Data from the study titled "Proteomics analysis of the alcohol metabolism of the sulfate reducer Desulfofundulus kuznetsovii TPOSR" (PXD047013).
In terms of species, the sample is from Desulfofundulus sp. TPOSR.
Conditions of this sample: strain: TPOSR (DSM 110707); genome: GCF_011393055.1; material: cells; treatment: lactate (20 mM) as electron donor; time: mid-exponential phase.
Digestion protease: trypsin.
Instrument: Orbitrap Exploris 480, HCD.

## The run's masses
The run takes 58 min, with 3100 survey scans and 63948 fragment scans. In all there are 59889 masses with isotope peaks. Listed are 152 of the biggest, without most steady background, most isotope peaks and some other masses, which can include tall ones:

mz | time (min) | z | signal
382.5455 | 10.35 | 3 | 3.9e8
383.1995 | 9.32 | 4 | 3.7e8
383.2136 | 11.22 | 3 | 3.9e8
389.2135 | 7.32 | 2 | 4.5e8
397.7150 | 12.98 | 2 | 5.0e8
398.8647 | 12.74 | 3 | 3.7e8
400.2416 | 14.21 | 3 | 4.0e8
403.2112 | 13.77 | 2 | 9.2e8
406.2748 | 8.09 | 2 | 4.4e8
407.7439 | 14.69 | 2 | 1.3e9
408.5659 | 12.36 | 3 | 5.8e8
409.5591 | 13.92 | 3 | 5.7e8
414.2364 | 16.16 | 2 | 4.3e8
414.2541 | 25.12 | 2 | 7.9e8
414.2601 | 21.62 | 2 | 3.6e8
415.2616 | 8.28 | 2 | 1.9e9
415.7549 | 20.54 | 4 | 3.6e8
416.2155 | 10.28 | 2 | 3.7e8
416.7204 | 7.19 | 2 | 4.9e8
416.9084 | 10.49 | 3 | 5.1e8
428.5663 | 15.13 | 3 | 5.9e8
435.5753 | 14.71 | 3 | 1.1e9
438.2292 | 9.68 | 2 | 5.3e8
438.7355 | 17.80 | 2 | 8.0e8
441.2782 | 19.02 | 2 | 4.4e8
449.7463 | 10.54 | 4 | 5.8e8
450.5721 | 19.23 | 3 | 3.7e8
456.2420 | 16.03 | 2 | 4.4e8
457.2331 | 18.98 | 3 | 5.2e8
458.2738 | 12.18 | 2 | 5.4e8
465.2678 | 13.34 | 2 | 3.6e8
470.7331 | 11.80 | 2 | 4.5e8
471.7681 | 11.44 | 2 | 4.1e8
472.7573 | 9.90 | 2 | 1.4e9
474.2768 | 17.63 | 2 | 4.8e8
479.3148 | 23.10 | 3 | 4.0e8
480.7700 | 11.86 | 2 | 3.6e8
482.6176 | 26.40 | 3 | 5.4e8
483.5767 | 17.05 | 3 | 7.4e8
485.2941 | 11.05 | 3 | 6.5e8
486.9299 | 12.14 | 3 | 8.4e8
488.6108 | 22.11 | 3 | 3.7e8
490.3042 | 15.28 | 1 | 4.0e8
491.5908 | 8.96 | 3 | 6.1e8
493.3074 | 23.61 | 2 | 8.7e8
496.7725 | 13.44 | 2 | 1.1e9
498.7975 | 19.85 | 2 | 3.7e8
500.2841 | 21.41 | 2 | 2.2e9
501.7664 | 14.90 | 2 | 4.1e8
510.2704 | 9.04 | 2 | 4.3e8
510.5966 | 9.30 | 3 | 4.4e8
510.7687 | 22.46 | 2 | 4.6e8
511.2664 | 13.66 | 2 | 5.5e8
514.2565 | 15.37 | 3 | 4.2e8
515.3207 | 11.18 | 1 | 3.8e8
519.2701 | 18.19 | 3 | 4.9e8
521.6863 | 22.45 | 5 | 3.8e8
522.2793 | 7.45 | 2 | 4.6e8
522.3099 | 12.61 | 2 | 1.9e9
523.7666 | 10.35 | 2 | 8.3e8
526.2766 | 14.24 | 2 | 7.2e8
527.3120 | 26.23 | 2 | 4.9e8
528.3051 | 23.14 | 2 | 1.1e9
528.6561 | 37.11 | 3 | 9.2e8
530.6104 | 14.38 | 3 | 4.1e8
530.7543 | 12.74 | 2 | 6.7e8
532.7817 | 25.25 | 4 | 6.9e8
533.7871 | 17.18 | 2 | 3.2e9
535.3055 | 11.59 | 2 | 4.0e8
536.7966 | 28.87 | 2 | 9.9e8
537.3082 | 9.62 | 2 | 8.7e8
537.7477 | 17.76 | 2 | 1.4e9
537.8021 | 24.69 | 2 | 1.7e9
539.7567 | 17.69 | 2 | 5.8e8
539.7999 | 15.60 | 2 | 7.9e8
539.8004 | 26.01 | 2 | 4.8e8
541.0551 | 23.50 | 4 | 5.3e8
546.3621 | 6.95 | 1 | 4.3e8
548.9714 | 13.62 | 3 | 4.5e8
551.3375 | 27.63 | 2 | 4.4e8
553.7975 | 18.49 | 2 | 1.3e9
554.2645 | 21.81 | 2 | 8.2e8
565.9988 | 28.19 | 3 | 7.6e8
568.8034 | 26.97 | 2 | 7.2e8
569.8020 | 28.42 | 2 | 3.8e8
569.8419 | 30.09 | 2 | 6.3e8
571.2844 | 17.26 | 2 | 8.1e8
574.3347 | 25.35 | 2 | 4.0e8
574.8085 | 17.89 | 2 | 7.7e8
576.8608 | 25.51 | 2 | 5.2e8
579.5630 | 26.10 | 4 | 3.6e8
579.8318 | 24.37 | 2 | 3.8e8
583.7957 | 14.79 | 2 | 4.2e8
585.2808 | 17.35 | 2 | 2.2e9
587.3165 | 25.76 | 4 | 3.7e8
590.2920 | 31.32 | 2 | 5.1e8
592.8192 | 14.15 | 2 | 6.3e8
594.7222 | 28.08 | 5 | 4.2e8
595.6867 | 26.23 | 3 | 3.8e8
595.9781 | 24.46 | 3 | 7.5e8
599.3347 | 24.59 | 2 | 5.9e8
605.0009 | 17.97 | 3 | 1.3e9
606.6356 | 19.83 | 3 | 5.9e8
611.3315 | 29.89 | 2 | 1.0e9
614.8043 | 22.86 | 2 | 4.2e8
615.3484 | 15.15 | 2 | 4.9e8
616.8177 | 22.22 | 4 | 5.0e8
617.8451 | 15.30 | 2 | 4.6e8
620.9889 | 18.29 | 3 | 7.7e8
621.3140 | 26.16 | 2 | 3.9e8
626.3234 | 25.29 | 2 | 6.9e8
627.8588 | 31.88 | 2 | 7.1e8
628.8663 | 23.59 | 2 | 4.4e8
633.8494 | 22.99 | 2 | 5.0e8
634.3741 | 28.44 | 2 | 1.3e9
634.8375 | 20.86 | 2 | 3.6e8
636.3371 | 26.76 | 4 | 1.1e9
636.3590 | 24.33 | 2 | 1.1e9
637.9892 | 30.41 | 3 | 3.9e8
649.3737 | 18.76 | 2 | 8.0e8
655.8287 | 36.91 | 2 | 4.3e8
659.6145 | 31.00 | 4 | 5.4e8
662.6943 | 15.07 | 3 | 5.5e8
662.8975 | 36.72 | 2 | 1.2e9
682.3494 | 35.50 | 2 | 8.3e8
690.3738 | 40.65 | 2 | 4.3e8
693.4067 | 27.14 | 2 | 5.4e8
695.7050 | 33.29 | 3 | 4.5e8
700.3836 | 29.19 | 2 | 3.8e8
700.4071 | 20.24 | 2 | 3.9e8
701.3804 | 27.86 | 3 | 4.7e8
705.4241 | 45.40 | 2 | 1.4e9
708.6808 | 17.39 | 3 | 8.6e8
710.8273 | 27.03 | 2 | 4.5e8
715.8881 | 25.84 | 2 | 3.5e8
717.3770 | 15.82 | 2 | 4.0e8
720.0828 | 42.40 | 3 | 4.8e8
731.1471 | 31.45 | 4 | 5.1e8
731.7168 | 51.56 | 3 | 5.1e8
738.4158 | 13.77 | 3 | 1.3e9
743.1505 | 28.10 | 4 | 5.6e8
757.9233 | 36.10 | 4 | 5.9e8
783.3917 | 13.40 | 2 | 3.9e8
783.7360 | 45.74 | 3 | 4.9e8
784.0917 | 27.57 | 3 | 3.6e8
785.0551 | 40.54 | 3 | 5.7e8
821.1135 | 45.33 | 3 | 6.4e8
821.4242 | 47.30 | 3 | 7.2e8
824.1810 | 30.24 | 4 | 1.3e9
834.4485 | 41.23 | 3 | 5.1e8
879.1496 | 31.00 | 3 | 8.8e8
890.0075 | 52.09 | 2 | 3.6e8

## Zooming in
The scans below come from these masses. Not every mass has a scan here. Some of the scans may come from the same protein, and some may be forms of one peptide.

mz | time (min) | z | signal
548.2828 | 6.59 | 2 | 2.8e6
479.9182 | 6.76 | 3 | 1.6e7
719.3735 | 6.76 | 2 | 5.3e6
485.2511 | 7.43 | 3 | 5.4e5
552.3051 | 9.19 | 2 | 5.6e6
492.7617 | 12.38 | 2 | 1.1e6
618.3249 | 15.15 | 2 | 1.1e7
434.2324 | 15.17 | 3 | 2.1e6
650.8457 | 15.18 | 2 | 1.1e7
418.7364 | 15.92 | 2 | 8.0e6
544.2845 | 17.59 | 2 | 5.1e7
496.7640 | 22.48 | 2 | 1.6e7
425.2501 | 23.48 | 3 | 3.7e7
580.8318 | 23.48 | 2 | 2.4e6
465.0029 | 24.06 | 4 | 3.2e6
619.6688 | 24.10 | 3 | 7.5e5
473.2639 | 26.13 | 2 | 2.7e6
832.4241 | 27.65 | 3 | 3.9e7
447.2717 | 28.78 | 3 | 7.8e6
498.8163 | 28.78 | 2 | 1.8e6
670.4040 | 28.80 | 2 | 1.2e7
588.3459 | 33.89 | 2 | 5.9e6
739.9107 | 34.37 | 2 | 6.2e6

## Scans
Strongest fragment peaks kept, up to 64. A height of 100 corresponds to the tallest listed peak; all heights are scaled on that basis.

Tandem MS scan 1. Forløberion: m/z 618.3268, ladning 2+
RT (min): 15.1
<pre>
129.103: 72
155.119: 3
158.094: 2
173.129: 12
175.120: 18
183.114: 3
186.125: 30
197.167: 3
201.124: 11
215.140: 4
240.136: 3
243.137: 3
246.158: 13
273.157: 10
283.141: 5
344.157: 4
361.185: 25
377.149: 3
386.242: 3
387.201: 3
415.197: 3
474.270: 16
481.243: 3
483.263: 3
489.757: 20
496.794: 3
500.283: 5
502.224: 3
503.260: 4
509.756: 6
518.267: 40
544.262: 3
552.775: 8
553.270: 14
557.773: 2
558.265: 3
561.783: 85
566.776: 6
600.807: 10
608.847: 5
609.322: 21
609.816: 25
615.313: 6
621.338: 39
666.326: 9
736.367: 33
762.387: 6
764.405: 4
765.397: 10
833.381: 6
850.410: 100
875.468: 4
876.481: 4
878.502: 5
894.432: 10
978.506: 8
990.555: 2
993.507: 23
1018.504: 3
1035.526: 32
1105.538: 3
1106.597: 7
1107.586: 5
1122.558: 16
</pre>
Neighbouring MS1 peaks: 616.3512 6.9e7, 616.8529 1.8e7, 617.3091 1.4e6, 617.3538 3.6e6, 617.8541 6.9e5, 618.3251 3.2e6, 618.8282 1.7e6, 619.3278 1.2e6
Best match: LSGKNDFIGER
Match probability: 99%
Protein: Glyoxylase, beta-lactamase superfamily II (SAMN02745219_03428, A0A1M6MG75, Desulfofundulus thermosubterraneus)
Matched peaks:
y(1)-NH3	158.09
a(2)	173.13
y(1)	175.12
b(2)-H2O	183.11
int(GK)	186.13
b(2)	201.12
b(3)-H2O	240.14
int(SGK)	273.16
y(3)-NH3	344.16
y(3)	361.19
int(NDF)	377.15
b(4)	386.24
int(SGKN)	387.20
int(GKND)	415.20
y(4)	474.27
y(8)-NH3^2	481.24
b(5)-NH3	483.26
y(8)^2	489.76
b(5)	500.28
y(9)-NH3^2	509.76
y(9)^2	518.27
y(10)-H2O^2	552.78
y(10)-NH3^2	553.27
y(10)^2	561.78
parent-H2O^2	609.32
parent-NH3^2	609.82
b(6)	615.31
y(5)	621.34
y(6)	736.37
b(7)	762.39
y(7)-NH3	833.38
y(7)	850.41
b(8)	875.47
y(8)	978.51
y(9)-NH3	1018.50
y(9)	1035.53
y(10)-NH3	1105.54
y(10)	1122.56

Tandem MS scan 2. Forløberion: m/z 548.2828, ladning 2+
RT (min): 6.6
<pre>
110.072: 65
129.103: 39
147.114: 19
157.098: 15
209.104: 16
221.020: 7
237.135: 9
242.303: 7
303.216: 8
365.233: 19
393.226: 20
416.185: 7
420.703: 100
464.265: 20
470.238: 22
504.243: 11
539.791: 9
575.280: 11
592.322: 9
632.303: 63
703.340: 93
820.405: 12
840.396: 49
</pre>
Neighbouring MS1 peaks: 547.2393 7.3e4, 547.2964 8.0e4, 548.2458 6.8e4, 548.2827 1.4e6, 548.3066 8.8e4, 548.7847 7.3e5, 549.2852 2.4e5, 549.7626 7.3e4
Best match: GVVHAGAGGNEK
Match probability: 99%
Protein: Septum site-determining protein MinC (SAMN02745219_01490, A0A1M6FJP7, Desulfofundulus thermosubterraneus)
Matched peaks:
immonium H	110.07
a(2)	129.10
y(1)	147.11
b(2)	157.10
int(HA)	209.10
int(VH)	237.14
a(4)	365.23
b(4)	393.23
y(9)^2	420.70
b(5)	464.27
y(10)^2	470.24
y(5)	504.24
y(6)	575.28
b(7)	592.32
y(7)	632.30
y(8)	703.34
b(10)	820.41
y(9)	840.40

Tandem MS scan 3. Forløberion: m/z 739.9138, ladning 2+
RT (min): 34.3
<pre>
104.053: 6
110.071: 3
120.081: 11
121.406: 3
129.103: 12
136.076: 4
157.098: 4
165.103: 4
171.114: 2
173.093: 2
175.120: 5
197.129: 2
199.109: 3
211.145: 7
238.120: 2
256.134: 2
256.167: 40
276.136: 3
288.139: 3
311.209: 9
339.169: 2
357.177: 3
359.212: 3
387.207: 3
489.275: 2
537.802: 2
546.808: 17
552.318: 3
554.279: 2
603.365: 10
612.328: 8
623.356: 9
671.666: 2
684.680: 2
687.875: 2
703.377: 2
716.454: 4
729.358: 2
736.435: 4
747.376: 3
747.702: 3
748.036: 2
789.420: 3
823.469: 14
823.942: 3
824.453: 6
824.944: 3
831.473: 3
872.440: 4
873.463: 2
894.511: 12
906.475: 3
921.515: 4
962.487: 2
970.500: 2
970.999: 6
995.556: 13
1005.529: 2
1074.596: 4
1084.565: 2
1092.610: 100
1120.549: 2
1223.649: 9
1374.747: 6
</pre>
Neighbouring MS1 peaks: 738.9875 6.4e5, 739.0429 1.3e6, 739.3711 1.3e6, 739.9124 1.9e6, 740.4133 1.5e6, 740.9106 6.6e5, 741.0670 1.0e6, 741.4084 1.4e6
Best match: VGVMPTASIAYLTR
Match probability: 90%
Protein: Phosphoglucosamine mutase (glmM, A0A1M6E4G1, Desulfofundulus thermosubterraneus)
Matched peaks:
immonium M	104.05
a(2)	129.10
immonium Y	136.08
b(2)	157.10
int(PT-CO)	171.11
int(TA)	173.09
y(1)	175.12
int(PT)	199.11
b(3)	256.17
int(GVM)	288.14
int(PTAS)	357.18
a(4)	359.21
b(4)	387.21
y(9)-H2O^2	489.28
y(10)-H2O^2	537.80
y(10)^2	546.81
y(4)	552.32
y(11)^2	612.33
y(5)	623.36
y(6)	736.44
y(7)	823.47
y(8)	894.51
y(9)	995.56
y(10)-H2O	1074.60
y(10)	1092.61
y(11)	1223.65
Further peaks fit a co-eluting peptide: ERAKDELEIKPFTSHDDLDIPAFLR/4 at m/z 739.64, with y(5) 603.37, b(6) 729.36, y(7) 831.47, b(9) 1084.57

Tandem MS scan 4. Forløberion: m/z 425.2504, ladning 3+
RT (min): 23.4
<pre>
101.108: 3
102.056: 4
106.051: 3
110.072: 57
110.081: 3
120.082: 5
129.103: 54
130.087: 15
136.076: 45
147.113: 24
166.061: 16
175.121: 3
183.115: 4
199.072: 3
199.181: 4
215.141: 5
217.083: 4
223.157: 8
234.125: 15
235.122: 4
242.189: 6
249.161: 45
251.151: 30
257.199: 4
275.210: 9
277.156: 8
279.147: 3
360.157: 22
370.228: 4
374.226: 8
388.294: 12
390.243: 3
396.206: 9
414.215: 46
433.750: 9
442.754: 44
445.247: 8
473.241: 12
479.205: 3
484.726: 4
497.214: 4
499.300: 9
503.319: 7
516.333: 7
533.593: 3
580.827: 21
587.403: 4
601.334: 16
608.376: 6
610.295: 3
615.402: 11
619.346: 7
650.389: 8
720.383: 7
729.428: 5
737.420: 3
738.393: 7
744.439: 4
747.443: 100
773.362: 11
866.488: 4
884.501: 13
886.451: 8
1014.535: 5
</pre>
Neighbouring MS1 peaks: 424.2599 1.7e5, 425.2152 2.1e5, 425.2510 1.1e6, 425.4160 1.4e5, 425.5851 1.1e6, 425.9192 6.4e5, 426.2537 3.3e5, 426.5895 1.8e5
Best match: IYIHPFDLKK
Match probability: 99%
Protein: Glyoxylase, beta-lactamase superfamily II (SAMN02745219_03428, A0A1M6MG75, Desulfofundulus thermosubterraneus)
Matched peaks:
immonium K	101.11
immonium H	110.07
immonium F	120.08
y(1)-H2O	129.10
y(1)-NH3	130.09
immonium Y	136.08
y(1)	147.11
int(IH-CO)	223.16
int(LK)	242.19
a(2)	249.16
int(IH)	251.15
y(2)-H2O	257.20
y(2)	275.21
b(2)	277.16
int(PFD)	360.16
y(6)^2	374.23
y(3)	388.29
b(3)	390.24
int(YIH)	414.22
y(7)-H2O^2	433.75
y(7)^2	442.75
int(PFDL)	473.24
int(HPFD)	497.21
y(8)^2	499.30
y(4)	503.32
y(9)^2	580.83
int(PFDLK)	601.33
y(5)	650.39
y(6)-H2O	729.43
y(6)	747.44
y(7)-H2O	866.49
y(7)	884.50
b(7)	886.45

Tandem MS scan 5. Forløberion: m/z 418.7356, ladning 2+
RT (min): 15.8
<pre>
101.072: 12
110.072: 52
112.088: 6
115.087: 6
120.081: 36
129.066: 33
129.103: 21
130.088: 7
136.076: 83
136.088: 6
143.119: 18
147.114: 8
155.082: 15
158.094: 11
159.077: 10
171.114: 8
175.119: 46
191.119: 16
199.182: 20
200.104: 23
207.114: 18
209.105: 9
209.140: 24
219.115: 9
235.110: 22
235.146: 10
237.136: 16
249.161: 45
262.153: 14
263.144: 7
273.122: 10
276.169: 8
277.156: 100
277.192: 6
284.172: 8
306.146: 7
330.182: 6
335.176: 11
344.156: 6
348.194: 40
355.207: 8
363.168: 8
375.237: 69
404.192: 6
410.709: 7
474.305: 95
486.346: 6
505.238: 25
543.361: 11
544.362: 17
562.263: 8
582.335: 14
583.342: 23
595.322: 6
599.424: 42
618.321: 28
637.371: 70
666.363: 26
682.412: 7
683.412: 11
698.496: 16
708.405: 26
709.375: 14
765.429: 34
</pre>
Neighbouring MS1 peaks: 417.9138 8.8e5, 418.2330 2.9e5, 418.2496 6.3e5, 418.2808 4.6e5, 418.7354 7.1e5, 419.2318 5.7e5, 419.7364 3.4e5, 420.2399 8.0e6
Best match: AGAYVLSR
Match probability: 99%
Protein: Phosphoglucosamine mutase (glmM, A0A1M6E4G1, Desulfofundulus thermosubterraneus)
Matched peaks:
a(2)	101.07
immonium R-NH3	112.09
b(2)	129.07
immonium Y	136.08
y(1)-NH3	158.09
y(1)	175.12
b(3)	200.10
y(2)	262.15
a(4)	335.18
b(4)	363.17
y(3)	375.24
y(4)	474.31
y(5)	637.37
y(6)	708.41
y(7)	765.43

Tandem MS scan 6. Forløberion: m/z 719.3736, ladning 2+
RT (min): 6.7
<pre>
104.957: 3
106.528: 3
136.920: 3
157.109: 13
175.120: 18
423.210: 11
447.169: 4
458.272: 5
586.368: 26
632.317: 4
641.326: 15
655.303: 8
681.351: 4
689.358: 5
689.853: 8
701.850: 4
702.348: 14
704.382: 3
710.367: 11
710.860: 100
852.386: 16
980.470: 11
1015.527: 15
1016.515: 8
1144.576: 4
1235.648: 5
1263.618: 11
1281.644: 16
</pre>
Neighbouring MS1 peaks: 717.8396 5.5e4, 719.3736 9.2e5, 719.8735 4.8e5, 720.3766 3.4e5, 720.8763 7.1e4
Best match: RHEHYEKPSVR
Match probability: 99%
Protein: Small ribosomal subunit protein bS21 (rpsU, A0A1M6AAJ8, Desulfofundulus thermosubterraneus)
Matched peaks:
y(1)-H2O	157.11
y(1)	175.12
b(3)	423.21
y(4)	458.27
y(5)	586.37
b(10)^2	632.32
y(10)^2	641.33
parent-H2O^2	710.37
parent-NH3^2	710.86
b(6)	852.39
b(7)	980.47
y(8)	1015.53
y(9)	1144.58
b(10)	1263.62
y(10)	1281.64

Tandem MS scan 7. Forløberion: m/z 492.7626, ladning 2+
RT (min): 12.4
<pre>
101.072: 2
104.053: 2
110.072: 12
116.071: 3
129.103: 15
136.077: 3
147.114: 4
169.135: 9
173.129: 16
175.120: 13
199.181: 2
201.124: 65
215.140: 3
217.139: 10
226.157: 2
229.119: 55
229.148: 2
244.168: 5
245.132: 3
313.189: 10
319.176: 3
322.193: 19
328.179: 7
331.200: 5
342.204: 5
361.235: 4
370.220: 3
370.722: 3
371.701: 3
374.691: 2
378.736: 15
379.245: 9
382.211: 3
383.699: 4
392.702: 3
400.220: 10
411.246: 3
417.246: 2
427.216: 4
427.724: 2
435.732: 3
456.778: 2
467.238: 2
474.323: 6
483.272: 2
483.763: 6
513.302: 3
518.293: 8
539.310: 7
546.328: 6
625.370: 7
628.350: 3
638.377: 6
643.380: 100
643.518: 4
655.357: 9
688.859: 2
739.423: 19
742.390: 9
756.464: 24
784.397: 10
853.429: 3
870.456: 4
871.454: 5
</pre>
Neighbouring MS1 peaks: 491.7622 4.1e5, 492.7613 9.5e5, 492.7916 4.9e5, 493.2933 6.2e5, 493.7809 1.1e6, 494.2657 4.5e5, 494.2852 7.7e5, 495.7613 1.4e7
Best match: SLEHTLER
Match probability: 98%
Protein: Replication-associated recombination protein A (SAMN02745219_02289, A0A1M6IDP9, Desulfofundulus thermosubterraneus)
Matched peaks:
immonium H	110.07
a(2)	173.13
y(1)	175.12
b(2)	201.12
y(5)-H2O^2	319.18
y(5)^2	328.18
y(6)-H2O^2	383.70
y(6)^2	392.70
y(3)-NH3	400.22
y(3)	417.25
parent-H2O^2	483.76
y(4)	518.29
y(5)	655.36
y(6)	784.40

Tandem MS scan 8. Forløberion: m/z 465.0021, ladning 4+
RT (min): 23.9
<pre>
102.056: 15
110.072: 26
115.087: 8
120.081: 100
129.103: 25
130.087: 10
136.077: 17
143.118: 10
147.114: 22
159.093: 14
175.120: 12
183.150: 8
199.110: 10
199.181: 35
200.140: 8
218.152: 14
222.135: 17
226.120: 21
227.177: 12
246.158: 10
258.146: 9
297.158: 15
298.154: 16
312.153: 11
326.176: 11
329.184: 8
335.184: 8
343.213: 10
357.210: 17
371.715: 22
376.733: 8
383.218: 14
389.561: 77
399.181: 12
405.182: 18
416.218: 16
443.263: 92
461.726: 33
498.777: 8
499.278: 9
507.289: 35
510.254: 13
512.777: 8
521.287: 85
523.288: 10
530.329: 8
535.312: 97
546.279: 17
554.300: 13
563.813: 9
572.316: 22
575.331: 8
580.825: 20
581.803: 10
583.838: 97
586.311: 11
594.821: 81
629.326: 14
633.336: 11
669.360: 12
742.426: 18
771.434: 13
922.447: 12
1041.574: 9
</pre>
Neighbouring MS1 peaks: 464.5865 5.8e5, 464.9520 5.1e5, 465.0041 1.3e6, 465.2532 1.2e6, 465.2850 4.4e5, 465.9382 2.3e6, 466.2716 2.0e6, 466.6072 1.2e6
Best match: FNHLYRPIFPEPQAK
Match probability: 99%
Protein: Tryptophan--tRNA ligase (SAMN02745219_01995, A0A1M6HEV4, Desulfofundulus thermosubterraneus)
Matched peaks:
immonium E	102.06
immonium H	110.07
immonium F	120.08
y(1)-H2O	129.10
y(1)-NH3	130.09
immonium Y	136.08
y(1)	147.11
y(2)-H2O	200.14
y(2)	218.15
y(4)^2	222.14
int(PQA)	297.16
y(6)-H2O^2	326.18
y(3)-NH3	329.18
y(6)^2	335.18
b(3)	399.18
b(6)^2	416.22
y(4)	443.26
b(8)-NH3^2	512.78
b(8)^2	521.29
y(5)-H2O	554.30
b(9)-NH3^2	586.31
b(9)^2	594.82
y(6)	669.36
b(8)	1041.57

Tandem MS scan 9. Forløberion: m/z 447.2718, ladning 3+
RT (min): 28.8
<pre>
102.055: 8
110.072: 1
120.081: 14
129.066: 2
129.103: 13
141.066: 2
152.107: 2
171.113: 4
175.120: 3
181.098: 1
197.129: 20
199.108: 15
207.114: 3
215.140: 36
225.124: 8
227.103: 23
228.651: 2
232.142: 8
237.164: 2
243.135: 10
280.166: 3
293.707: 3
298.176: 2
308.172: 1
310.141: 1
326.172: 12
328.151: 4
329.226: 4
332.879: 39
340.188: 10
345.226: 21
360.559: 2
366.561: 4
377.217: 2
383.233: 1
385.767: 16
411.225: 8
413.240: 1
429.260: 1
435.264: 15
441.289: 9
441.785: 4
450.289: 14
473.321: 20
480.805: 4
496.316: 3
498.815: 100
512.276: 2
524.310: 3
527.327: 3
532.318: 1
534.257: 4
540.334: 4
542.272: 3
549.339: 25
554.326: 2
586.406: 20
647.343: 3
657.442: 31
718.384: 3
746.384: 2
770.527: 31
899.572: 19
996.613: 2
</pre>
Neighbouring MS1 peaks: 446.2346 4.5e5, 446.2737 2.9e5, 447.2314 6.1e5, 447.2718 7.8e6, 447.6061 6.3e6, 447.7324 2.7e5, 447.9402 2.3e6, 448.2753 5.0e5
Best match: ELTPELALKLGR
Match probability: 99%
Protein: Phosphoglucosamine mutase (glmM, A0A1M6E4G1, Desulfofundulus thermosubterraneus)
Matched peaks:
a(1)	102.06
int(LG)	171.11
y(1)	175.12
int(TP-H2O)	181.10
int(TP)	199.11
a(2)	215.14
b(2)-H2O	225.12
int(PE)	227.10
y(4)-NH3^2	228.65
y(2)	232.14
y(4)^2	237.16
b(2)	243.14
y(5)^2	293.71
int(TPE-H2O)	310.14
b(3)-H2O	326.17
int(TPE)	328.15
y(6)^2	329.23
y(9)^3	332.88
int(PEL)	340.19
y(3)	345.23
y(10)^3	366.56
y(7)^2	385.77
int(PELA)	411.23
y(8)^2	450.29
y(4)	473.32
y(9)^2	498.82
int(PELAL)	524.31
y(10)-H2O^2	540.33
y(10)^2	549.34
y(5)	586.41
y(6)	657.44
y(7)	770.53
y(8)	899.57

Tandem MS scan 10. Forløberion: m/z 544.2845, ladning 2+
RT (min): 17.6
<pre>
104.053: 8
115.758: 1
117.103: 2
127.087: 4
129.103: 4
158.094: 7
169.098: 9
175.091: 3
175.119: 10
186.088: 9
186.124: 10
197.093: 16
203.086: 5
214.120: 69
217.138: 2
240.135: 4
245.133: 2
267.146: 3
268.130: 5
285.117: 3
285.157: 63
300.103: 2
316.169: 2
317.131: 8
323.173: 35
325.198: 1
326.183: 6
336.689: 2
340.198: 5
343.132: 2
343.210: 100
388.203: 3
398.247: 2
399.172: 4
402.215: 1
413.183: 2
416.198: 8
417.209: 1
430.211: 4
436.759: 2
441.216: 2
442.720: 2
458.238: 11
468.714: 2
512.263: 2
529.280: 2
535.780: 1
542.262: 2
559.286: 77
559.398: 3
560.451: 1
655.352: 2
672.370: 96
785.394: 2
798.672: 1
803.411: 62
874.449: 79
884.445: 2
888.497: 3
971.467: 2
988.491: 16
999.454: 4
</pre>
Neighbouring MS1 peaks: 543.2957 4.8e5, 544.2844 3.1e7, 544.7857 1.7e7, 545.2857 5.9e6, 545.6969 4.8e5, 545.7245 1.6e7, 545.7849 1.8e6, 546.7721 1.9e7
Best match: VNAMITDPAR
Match probability: 99%
Protein: Tryptophan--tRNA ligase (SAMN02745219_01995, A0A1M6HEV4, Desulfofundulus thermosubterraneus)
Matched peaks:
immonium M	104.05
y(1)-NH3	158.09
int(PA)	169.10
int(AM-CO)	175.09
y(1)	175.12
int(NA)	186.09
a(2)	186.12
b(2)-NH3	197.09
int(AM)	203.09
b(2)	214.12
int(MI-CO)	217.14
int(MI)	245.13
b(3)-H2O	267.15
b(3)-NH3	268.13
b(3)	285.16
int(AMI)	316.17
int(NAM)	317.13
y(3)-H2O	325.20
y(3)-NH3	326.18
y(6)^2	336.69
y(3)	343.21
a(4)	388.20
b(4)-NH3	399.17
b(4)	416.20
int(NAMI)	430.21
y(4)-NH3	441.22
y(4)	458.24
b(5)	529.28
y(5)-NH3	542.26
y(5)	559.29
y(6)	672.37
y(7)-H2O	785.39
y(7)	803.41
y(8)	874.45
y(9)-NH3	971.47
y(9)	988.49

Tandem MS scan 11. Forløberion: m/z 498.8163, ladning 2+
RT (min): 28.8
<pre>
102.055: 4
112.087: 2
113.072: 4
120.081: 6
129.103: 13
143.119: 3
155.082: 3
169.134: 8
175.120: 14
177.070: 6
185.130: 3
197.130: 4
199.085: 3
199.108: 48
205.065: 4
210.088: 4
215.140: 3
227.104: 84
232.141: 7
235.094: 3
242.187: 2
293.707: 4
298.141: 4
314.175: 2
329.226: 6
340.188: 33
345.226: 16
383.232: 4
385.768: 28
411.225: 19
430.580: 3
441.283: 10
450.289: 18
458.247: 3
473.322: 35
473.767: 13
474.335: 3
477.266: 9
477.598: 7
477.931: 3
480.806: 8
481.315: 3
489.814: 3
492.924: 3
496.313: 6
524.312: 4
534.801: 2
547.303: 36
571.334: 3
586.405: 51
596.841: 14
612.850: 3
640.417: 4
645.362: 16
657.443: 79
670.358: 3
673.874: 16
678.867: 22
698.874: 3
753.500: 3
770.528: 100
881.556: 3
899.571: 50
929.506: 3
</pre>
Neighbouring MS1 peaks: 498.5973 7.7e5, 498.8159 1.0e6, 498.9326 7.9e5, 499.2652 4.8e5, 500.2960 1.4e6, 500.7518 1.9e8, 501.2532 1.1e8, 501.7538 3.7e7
Relative to scan 9, this peptide measures about 343.18 Da lighter. The two peak together, so the shorter may have broken off the longer in the ion source. Recurring here: scan 9's y(5), y(5)^2, y(6), y(6)^2, y(7), y(7)^2, y(8) and y(8)^2.
Best match: PELALKLGR
Match probability: 99%
Protein: Phosphoglucosamine mutase (glmM, A0A1M6E4G1, Desulfofundulus thermosubterraneus)
Matched peaks:
immonium E	102.06
immonium R-NH3	112.09
y(1)	175.12
int(LA)	185.13
a(2)	199.11
b(2)	227.10
y(2)	232.14
int(LK)	242.19
y(5)^2	293.71
y(6)^2	329.23
b(3)	340.19
y(3)	345.23
a(4)	383.23
y(7)^2	385.77
b(4)	411.23
y(8)-H2O^2	441.28
y(8)^2	450.29
y(4)	473.32
parent-H2O^2	489.81
a(5)	496.31
b(5)	524.31
y(5)	586.41
y(6)-NH3	640.42
y(6)	657.44
y(7)-NH3	753.50
y(7)	770.53
y(8)-H2O	881.56
y(8)	899.57

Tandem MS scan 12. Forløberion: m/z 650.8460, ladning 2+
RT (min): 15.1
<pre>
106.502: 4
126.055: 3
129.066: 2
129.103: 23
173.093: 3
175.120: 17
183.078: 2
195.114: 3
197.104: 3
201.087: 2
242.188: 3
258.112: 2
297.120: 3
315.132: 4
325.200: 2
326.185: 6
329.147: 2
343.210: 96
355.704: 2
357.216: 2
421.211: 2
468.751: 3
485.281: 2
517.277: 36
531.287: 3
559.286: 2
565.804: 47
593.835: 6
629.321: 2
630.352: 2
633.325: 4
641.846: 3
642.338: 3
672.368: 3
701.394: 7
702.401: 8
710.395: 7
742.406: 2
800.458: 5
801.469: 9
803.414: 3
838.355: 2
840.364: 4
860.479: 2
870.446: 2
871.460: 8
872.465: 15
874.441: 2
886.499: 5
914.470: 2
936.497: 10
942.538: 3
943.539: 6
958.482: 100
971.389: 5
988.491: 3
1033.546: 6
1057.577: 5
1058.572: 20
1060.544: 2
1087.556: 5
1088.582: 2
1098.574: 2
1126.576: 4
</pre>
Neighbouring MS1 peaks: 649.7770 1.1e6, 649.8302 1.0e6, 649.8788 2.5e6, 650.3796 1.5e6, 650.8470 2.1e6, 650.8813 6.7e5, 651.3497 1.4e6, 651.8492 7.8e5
Compared with scan 10, the neutral mass is about 213.12 Da heavier. Shared peaks include that scan's y(1), y(3), y(5), y(6), y(7), y(8) and y(9). Moved by the same mass: that scan's b(4) to 629.32 (b(6) here), b(5) to 742.41 (b(7) here).
Best match: GRVNAMITDPAR
Match probability: 99%
Protein: Tryptophan--tRNA ligase (SAMN02745219_01995, A0A1M6HEV4, Desulfofundulus thermosubterraneus)
Matched peaks:
y(1)	175.12
b(2)-NH3	197.10
y(3)-H2O	325.20
y(3)-NH3	326.19
y(3)	343.21
y(5)	559.29
b(6)	629.32
parent-H2O^2	641.85
parent-NH3^2	642.34
y(6)	672.37
b(7)	742.41
y(7)	803.41
y(8)	874.44
b(9)	958.48
y(9)	988.49
y(10)	1087.56
a(11)	1098.57
b(11)	1126.58
Further peaks fit a co-eluting peptide: LKDAAVAVVQER/2 at m/z 649.88, with b(2) 242.19, b(3) 357.22, y(4) 531.29, y(6) 701.39, y(9) 942.54

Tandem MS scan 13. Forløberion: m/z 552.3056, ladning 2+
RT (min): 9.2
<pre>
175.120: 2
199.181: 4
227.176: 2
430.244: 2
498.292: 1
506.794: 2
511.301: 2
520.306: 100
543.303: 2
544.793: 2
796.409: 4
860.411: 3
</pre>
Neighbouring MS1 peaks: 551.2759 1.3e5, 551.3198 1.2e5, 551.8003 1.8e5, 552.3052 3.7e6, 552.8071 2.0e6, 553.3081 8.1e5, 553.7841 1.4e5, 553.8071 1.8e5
Best match: ILSGM(ox)RPTGR
Match probability: 90%
Protein: Tryptophan--tRNA ligase (SAMN02745219_01995, A0A1M6HEV4, Desulfofundulus thermosubterraneus)
Matched peaks:
y(1)	175.12
a(2)	199.18
b(2)	227.18
y(4)	430.24
parent-CH4SO^2	520.31
parent-H2O^2	543.30
y(8)-NH3	860.41

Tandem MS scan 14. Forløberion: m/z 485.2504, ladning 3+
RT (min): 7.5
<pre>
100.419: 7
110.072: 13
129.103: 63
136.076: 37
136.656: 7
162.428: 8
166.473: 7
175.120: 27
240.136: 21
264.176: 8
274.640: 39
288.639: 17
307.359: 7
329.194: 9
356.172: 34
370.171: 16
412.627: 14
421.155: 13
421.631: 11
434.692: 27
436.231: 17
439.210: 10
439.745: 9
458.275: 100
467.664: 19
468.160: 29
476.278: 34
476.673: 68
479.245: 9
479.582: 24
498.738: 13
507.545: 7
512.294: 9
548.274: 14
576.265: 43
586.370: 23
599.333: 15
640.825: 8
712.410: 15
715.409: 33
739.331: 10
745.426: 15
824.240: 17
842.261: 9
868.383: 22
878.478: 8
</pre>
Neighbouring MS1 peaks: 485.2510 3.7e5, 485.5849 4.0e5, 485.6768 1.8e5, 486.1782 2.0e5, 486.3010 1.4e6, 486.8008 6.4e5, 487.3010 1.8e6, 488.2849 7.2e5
Compared with scan 6, this peptide measures about 16.00 Da heavier. The peaks in common include that scan's y(1), y(4) and y(5). Shifted by that mass: scan 6's b(3) to 439.21, b(6) to 868.38.
Best match: RH(ox)EHYEKPSVR
Match probability: 70%
Protein: Small ribosomal subunit protein bS21 (rpsU, A0A1M6AAJ8, Desulfofundulus thermosubterraneus), if the peptide is right
Matched peaks:
immonium H	110.07
immonium Y	136.08
y(1)	175.12
b(4)^2	288.64
b(5)^2	370.17
b(6)^2	434.69
b(3)	439.21
y(7)^2	439.75
y(4)	458.28
parent-H2O^3	479.25
parent-NH3^3	479.58
b(7)^2	498.74
a(4)	548.27
b(4)	576.27
y(5)	586.37
y(6)	715.41
b(5)	739.33
b(6)	868.38
y(7)	878.48

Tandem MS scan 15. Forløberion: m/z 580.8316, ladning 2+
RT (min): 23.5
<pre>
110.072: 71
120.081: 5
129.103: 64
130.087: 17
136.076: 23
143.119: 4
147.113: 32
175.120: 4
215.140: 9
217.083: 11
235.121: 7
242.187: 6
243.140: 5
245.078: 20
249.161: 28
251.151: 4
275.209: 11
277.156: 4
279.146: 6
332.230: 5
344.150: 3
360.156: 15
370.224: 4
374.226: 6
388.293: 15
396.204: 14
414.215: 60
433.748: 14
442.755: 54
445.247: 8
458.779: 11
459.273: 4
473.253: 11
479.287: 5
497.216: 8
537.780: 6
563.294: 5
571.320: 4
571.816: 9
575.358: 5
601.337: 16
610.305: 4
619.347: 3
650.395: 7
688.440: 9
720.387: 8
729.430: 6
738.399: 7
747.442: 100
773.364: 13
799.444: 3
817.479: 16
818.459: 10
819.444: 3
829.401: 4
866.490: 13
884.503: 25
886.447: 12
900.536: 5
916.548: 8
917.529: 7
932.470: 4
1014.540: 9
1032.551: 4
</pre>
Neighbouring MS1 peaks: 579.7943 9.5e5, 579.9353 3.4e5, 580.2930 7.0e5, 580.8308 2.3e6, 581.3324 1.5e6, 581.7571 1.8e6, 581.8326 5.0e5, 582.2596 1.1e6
Relative to scan 4, this peptide measures about 113.08 Da lighter. The two peak together, so the shorter may have broken off the longer in the ion source. The peaks in common include that scan's y(1), y(2), y(3), y(5), y(6), y(6)^2, y(7) and y(7)^2. Moved by the same mass: scan 4's b(3) to 277.16 (b(2) here), b(7) to 773.36 (b(6) here).
Best match: YIHPFDLKK
Match probability: 99%
Protein: Glyoxylase, beta-lactamase superfamily II (SAMN02745219_03428, A0A1M6MG75, Desulfofundulus thermosubterraneus)
Matched peaks:
immonium H	110.07
immonium F	120.08
y(1)-H2O	129.10
y(1)-NH3	130.09
immonium Y	136.08
y(1)	147.11
int(HP)	235.12
int(LK)	242.19
a(2)	249.16
int(IH)	251.15
y(2)	275.21
b(2)	277.16
int(PFD)	360.16
y(6)^2	374.23
y(3)	388.29
b(3)-H2O	396.20
b(3)	414.22
y(7)-H2O^2	433.75
y(7)^2	442.76
int(HPFD)	497.22
int(PFDLK)	601.34
y(5)	650.40
y(6)-H2O	729.43
y(6)	747.44
b(6)	773.36
y(7)-H2O	866.49
y(7)	884.50
b(7)	886.45
b(8)	1014.54

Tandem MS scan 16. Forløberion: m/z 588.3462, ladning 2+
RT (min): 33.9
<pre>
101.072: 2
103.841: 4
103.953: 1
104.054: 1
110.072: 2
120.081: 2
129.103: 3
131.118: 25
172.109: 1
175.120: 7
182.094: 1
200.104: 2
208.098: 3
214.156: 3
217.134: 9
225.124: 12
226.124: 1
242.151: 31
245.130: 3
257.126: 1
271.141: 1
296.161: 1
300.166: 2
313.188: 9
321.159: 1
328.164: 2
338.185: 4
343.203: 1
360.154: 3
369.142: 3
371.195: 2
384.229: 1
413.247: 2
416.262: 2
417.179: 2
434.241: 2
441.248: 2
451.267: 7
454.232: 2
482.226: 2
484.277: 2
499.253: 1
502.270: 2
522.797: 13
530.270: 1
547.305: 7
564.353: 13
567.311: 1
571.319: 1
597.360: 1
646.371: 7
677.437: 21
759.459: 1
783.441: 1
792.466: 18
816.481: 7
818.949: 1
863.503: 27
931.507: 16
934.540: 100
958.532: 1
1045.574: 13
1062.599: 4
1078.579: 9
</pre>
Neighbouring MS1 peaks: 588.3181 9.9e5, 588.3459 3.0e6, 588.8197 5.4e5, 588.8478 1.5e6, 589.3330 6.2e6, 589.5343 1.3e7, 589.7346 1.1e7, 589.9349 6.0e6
Best match: LQAADILLYR
Match probability: 99%
Protein: Tryptophan--tRNA ligase (SAMN02745219_01995, A0A1M6HEV4, Desulfofundulus thermosubterraneus)
Matched peaks:
immonium Q	101.07
int(QA-CO)	172.11
y(1)	175.12
int(QA)	200.10
a(2)	214.16
b(2)-NH3	225.12
b(2)	242.15
int(QAA)	271.14
b(3)-NH3	296.16
b(3)	313.19
y(2)-NH3	321.16
y(2)	338.19
int(AADI)	371.20
b(4)	384.23
y(3)-NH3	434.24
y(3)	451.27
b(5)-NH3	482.23
b(5)	499.25
y(9)-H2O^2	522.80
y(4)	564.35
y(5)	677.44
y(6)	792.47
y(7)	863.50
y(8)	934.54
y(9)-NH3	1045.57
y(9)	1062.60

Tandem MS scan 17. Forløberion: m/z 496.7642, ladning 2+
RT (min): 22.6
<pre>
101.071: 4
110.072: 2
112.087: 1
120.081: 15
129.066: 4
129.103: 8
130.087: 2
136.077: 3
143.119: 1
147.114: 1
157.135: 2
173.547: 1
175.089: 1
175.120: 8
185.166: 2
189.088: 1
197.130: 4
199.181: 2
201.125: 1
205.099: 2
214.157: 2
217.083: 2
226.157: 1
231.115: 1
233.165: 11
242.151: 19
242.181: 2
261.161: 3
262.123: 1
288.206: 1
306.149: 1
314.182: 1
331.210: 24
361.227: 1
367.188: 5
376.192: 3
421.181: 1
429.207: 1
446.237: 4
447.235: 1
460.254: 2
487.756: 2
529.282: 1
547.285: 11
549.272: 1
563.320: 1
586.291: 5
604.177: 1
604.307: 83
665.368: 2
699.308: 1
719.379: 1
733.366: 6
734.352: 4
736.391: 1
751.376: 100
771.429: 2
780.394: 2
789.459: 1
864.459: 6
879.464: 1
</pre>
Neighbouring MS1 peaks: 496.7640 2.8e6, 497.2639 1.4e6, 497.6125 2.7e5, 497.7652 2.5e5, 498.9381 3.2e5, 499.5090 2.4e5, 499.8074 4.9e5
Best match: GAIFGTDGVR
Match probability: 99%
Protein: Phosphoglucosamine mutase (glmM, A0A1M6E4G1, Desulfofundulus thermosubterraneus)
Matched peaks:
a(2)	101.07
immonium R-NH3	112.09
immonium F	120.08
b(2)	129.07
y(1)	175.12
int(TD-CO)	189.09
int(FG)	205.10
a(3)	214.16
int(TD)	217.08
int(IF-CO)	233.17
b(3)	242.15
int(IF)	261.16
y(3)-NH3	314.18
y(3)	331.21
y(7)-H2O^2	367.19
y(7)^2	376.19
y(4)-NH3	429.21
b(5)	446.24
parent-H2O^2	487.76
b(6)-H2O	529.28
b(6)	547.29
y(6)-H2O	586.29
y(6)	604.31
y(7)-H2O	733.37
y(7)-NH3	734.35
y(7)	751.38
y(8)	864.46

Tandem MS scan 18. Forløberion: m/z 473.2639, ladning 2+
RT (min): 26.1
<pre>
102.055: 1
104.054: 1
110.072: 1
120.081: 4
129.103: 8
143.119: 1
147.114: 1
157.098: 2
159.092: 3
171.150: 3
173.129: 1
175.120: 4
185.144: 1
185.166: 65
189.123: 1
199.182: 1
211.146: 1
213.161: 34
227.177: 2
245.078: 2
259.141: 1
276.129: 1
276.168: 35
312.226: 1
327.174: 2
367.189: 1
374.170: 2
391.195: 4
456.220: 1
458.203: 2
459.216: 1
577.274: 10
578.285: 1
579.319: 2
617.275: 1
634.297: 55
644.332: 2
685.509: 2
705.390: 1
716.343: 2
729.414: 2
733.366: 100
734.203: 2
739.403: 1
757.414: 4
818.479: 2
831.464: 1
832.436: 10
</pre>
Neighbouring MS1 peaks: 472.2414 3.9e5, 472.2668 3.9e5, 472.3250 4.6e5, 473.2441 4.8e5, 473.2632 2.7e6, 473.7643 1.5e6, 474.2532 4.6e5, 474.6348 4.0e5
Best match: LVVGWDTR
Match probability: 99%
Protein: Phosphoglucosamine mutase (glmM, A0A1M6E4G1, Desulfofundulus thermosubterraneus)
Matched peaks:
int(VG-CO)	129.10
int(VG)	157.10
immonium W	159.09
y(1)	175.12
a(2)	185.17
b(2)	213.16
y(2)-NH3	259.14
y(2)	276.17
b(3)	312.23
y(6)^2	367.19
y(3)-NH3	374.17
y(3)	391.20
int(VGWD)	458.20
y(4)	577.27
y(5)-NH3	617.28
y(5)	634.30
y(6)-NH3	716.34
y(6)	733.37
y(7)	832.44

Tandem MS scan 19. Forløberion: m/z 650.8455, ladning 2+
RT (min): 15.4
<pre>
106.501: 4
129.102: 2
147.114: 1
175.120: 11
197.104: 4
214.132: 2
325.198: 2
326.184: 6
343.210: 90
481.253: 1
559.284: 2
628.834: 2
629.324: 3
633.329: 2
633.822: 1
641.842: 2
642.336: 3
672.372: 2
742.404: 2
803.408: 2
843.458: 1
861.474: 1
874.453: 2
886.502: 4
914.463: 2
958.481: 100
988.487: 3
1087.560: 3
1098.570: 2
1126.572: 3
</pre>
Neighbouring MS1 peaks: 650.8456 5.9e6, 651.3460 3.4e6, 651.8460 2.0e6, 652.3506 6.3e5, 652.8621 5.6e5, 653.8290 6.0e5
The same precursor as scan 12 and at about the same time. The peaks in common include scan 12's y(1), y(3), y(5), y(6), y(7), y(8), y(9) and y(10).
Best match: GRVNAMITDPAR
Match probability: 99%
Protein: Tryptophan--tRNA ligase (SAMN02745219_01995, A0A1M6HEV4, Desulfofundulus thermosubterraneus)
Matched peaks:
y(1)	175.12
b(2)-NH3	197.10
b(2)	214.13
y(3)-H2O	325.20
y(3)-NH3	326.18
y(3)	343.21
b(5)-NH3	481.25
y(5)	559.28
b(6)	629.32
parent-H2O^2	641.84
parent-NH3^2	642.34
y(6)	672.37
b(7)	742.40
y(7)	803.41
b(8)	843.46
y(8)	874.45
b(9)	958.48
y(9)	988.49
y(10)	1087.56
a(11)	1098.57
b(11)	1126.57

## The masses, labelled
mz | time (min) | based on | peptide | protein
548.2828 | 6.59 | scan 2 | GVVHAGAGGNEK | Septum site-determining protein MinC (A0A1M6FJP7)
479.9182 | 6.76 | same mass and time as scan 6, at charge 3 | RHEHYEKPSVR | rpsU
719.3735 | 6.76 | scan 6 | RHEHYEKPSVR | rpsU
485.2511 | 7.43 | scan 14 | RH(ox)EHYEKPSVR (uncertain) | rpsU, if the peptide is right
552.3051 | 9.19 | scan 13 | ILSGM(ox)RPTGR | Tryptophan--tRNA ligase (A0A1M6HEV4)
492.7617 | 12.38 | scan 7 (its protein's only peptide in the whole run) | SLEHTLER | Replication-associated recombination protein A (A0A1M6IDP9) (rests on one peptide)
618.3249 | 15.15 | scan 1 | LSGKNDFIGER | Glyoxylase, beta-lactamase superfamily II (A0A1M6MG75)
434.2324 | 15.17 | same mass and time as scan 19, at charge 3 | GRVNAMITDPAR | Tryptophan--tRNA ligase (A0A1M6HEV4)
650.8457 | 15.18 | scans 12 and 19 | GRVNAMITDPAR | Tryptophan--tRNA ligase (A0A1M6HEV4)
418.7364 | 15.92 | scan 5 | AGAYVLSR | glmM
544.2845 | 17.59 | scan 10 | VNAMITDPAR | Tryptophan--tRNA ligase (A0A1M6HEV4)
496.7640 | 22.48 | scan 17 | GAIFGTDGVR | glmM
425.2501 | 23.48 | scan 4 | IYIHPFDLKK | Glyoxylase, beta-lactamase superfamily II (A0A1M6MG75)
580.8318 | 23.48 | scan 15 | YIHPFDLKK | Glyoxylase, beta-lactamase superfamily II (A0A1M6MG75)
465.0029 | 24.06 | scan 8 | FNHLYRPIFPEPQAK | Tryptophan--tRNA ligase (A0A1M6HEV4)
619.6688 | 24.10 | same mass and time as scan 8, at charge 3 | FNHLYRPIFPEPQAK | Tryptophan--tRNA ligase (A0A1M6HEV4)
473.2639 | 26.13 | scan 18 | LVVGWDTR | glmM
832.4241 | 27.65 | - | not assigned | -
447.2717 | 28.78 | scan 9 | ELTPELALKLGR | glmM
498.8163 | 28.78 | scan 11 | PELALKLGR | glmM
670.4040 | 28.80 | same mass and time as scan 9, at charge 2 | ELTPELALKLGR | glmM
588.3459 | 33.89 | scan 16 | LQAADILLYR | Tryptophan--tRNA ligase (A0A1M6HEV4)
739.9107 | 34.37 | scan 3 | VGVMPTASIAYLTR | glmM

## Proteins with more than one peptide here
- Scans 1, 4 and 15: 3 peptides of Glyoxylase, beta-lactamase superfamily II (SAMN02745219_03428, A0A1M6MG75, Desulfofundulus thermosubterraneus). These scans cover residues 85-105 of its 316 residues.
- Scans 3, 5, 9, 11, 17 and 18: 6 peptides of Phosphoglucosamine mutase (glmM, A0A1M6E4G1, Desulfofundulus thermosubterraneus). These scans cover residues 10-19, 25-44, 51-58 and 82-95 of its 453 residues.
- Scans 8, 10, 12, 13, 16 and 19: 5 peptides of Tryptophan--tRNA ligase (SAMN02745219_01995, A0A1M6HEV4, Desulfofundulus thermosubterraneus). These scans cover residues 6-15, 135-144, 168-182 and 216-227 of its 327 residues.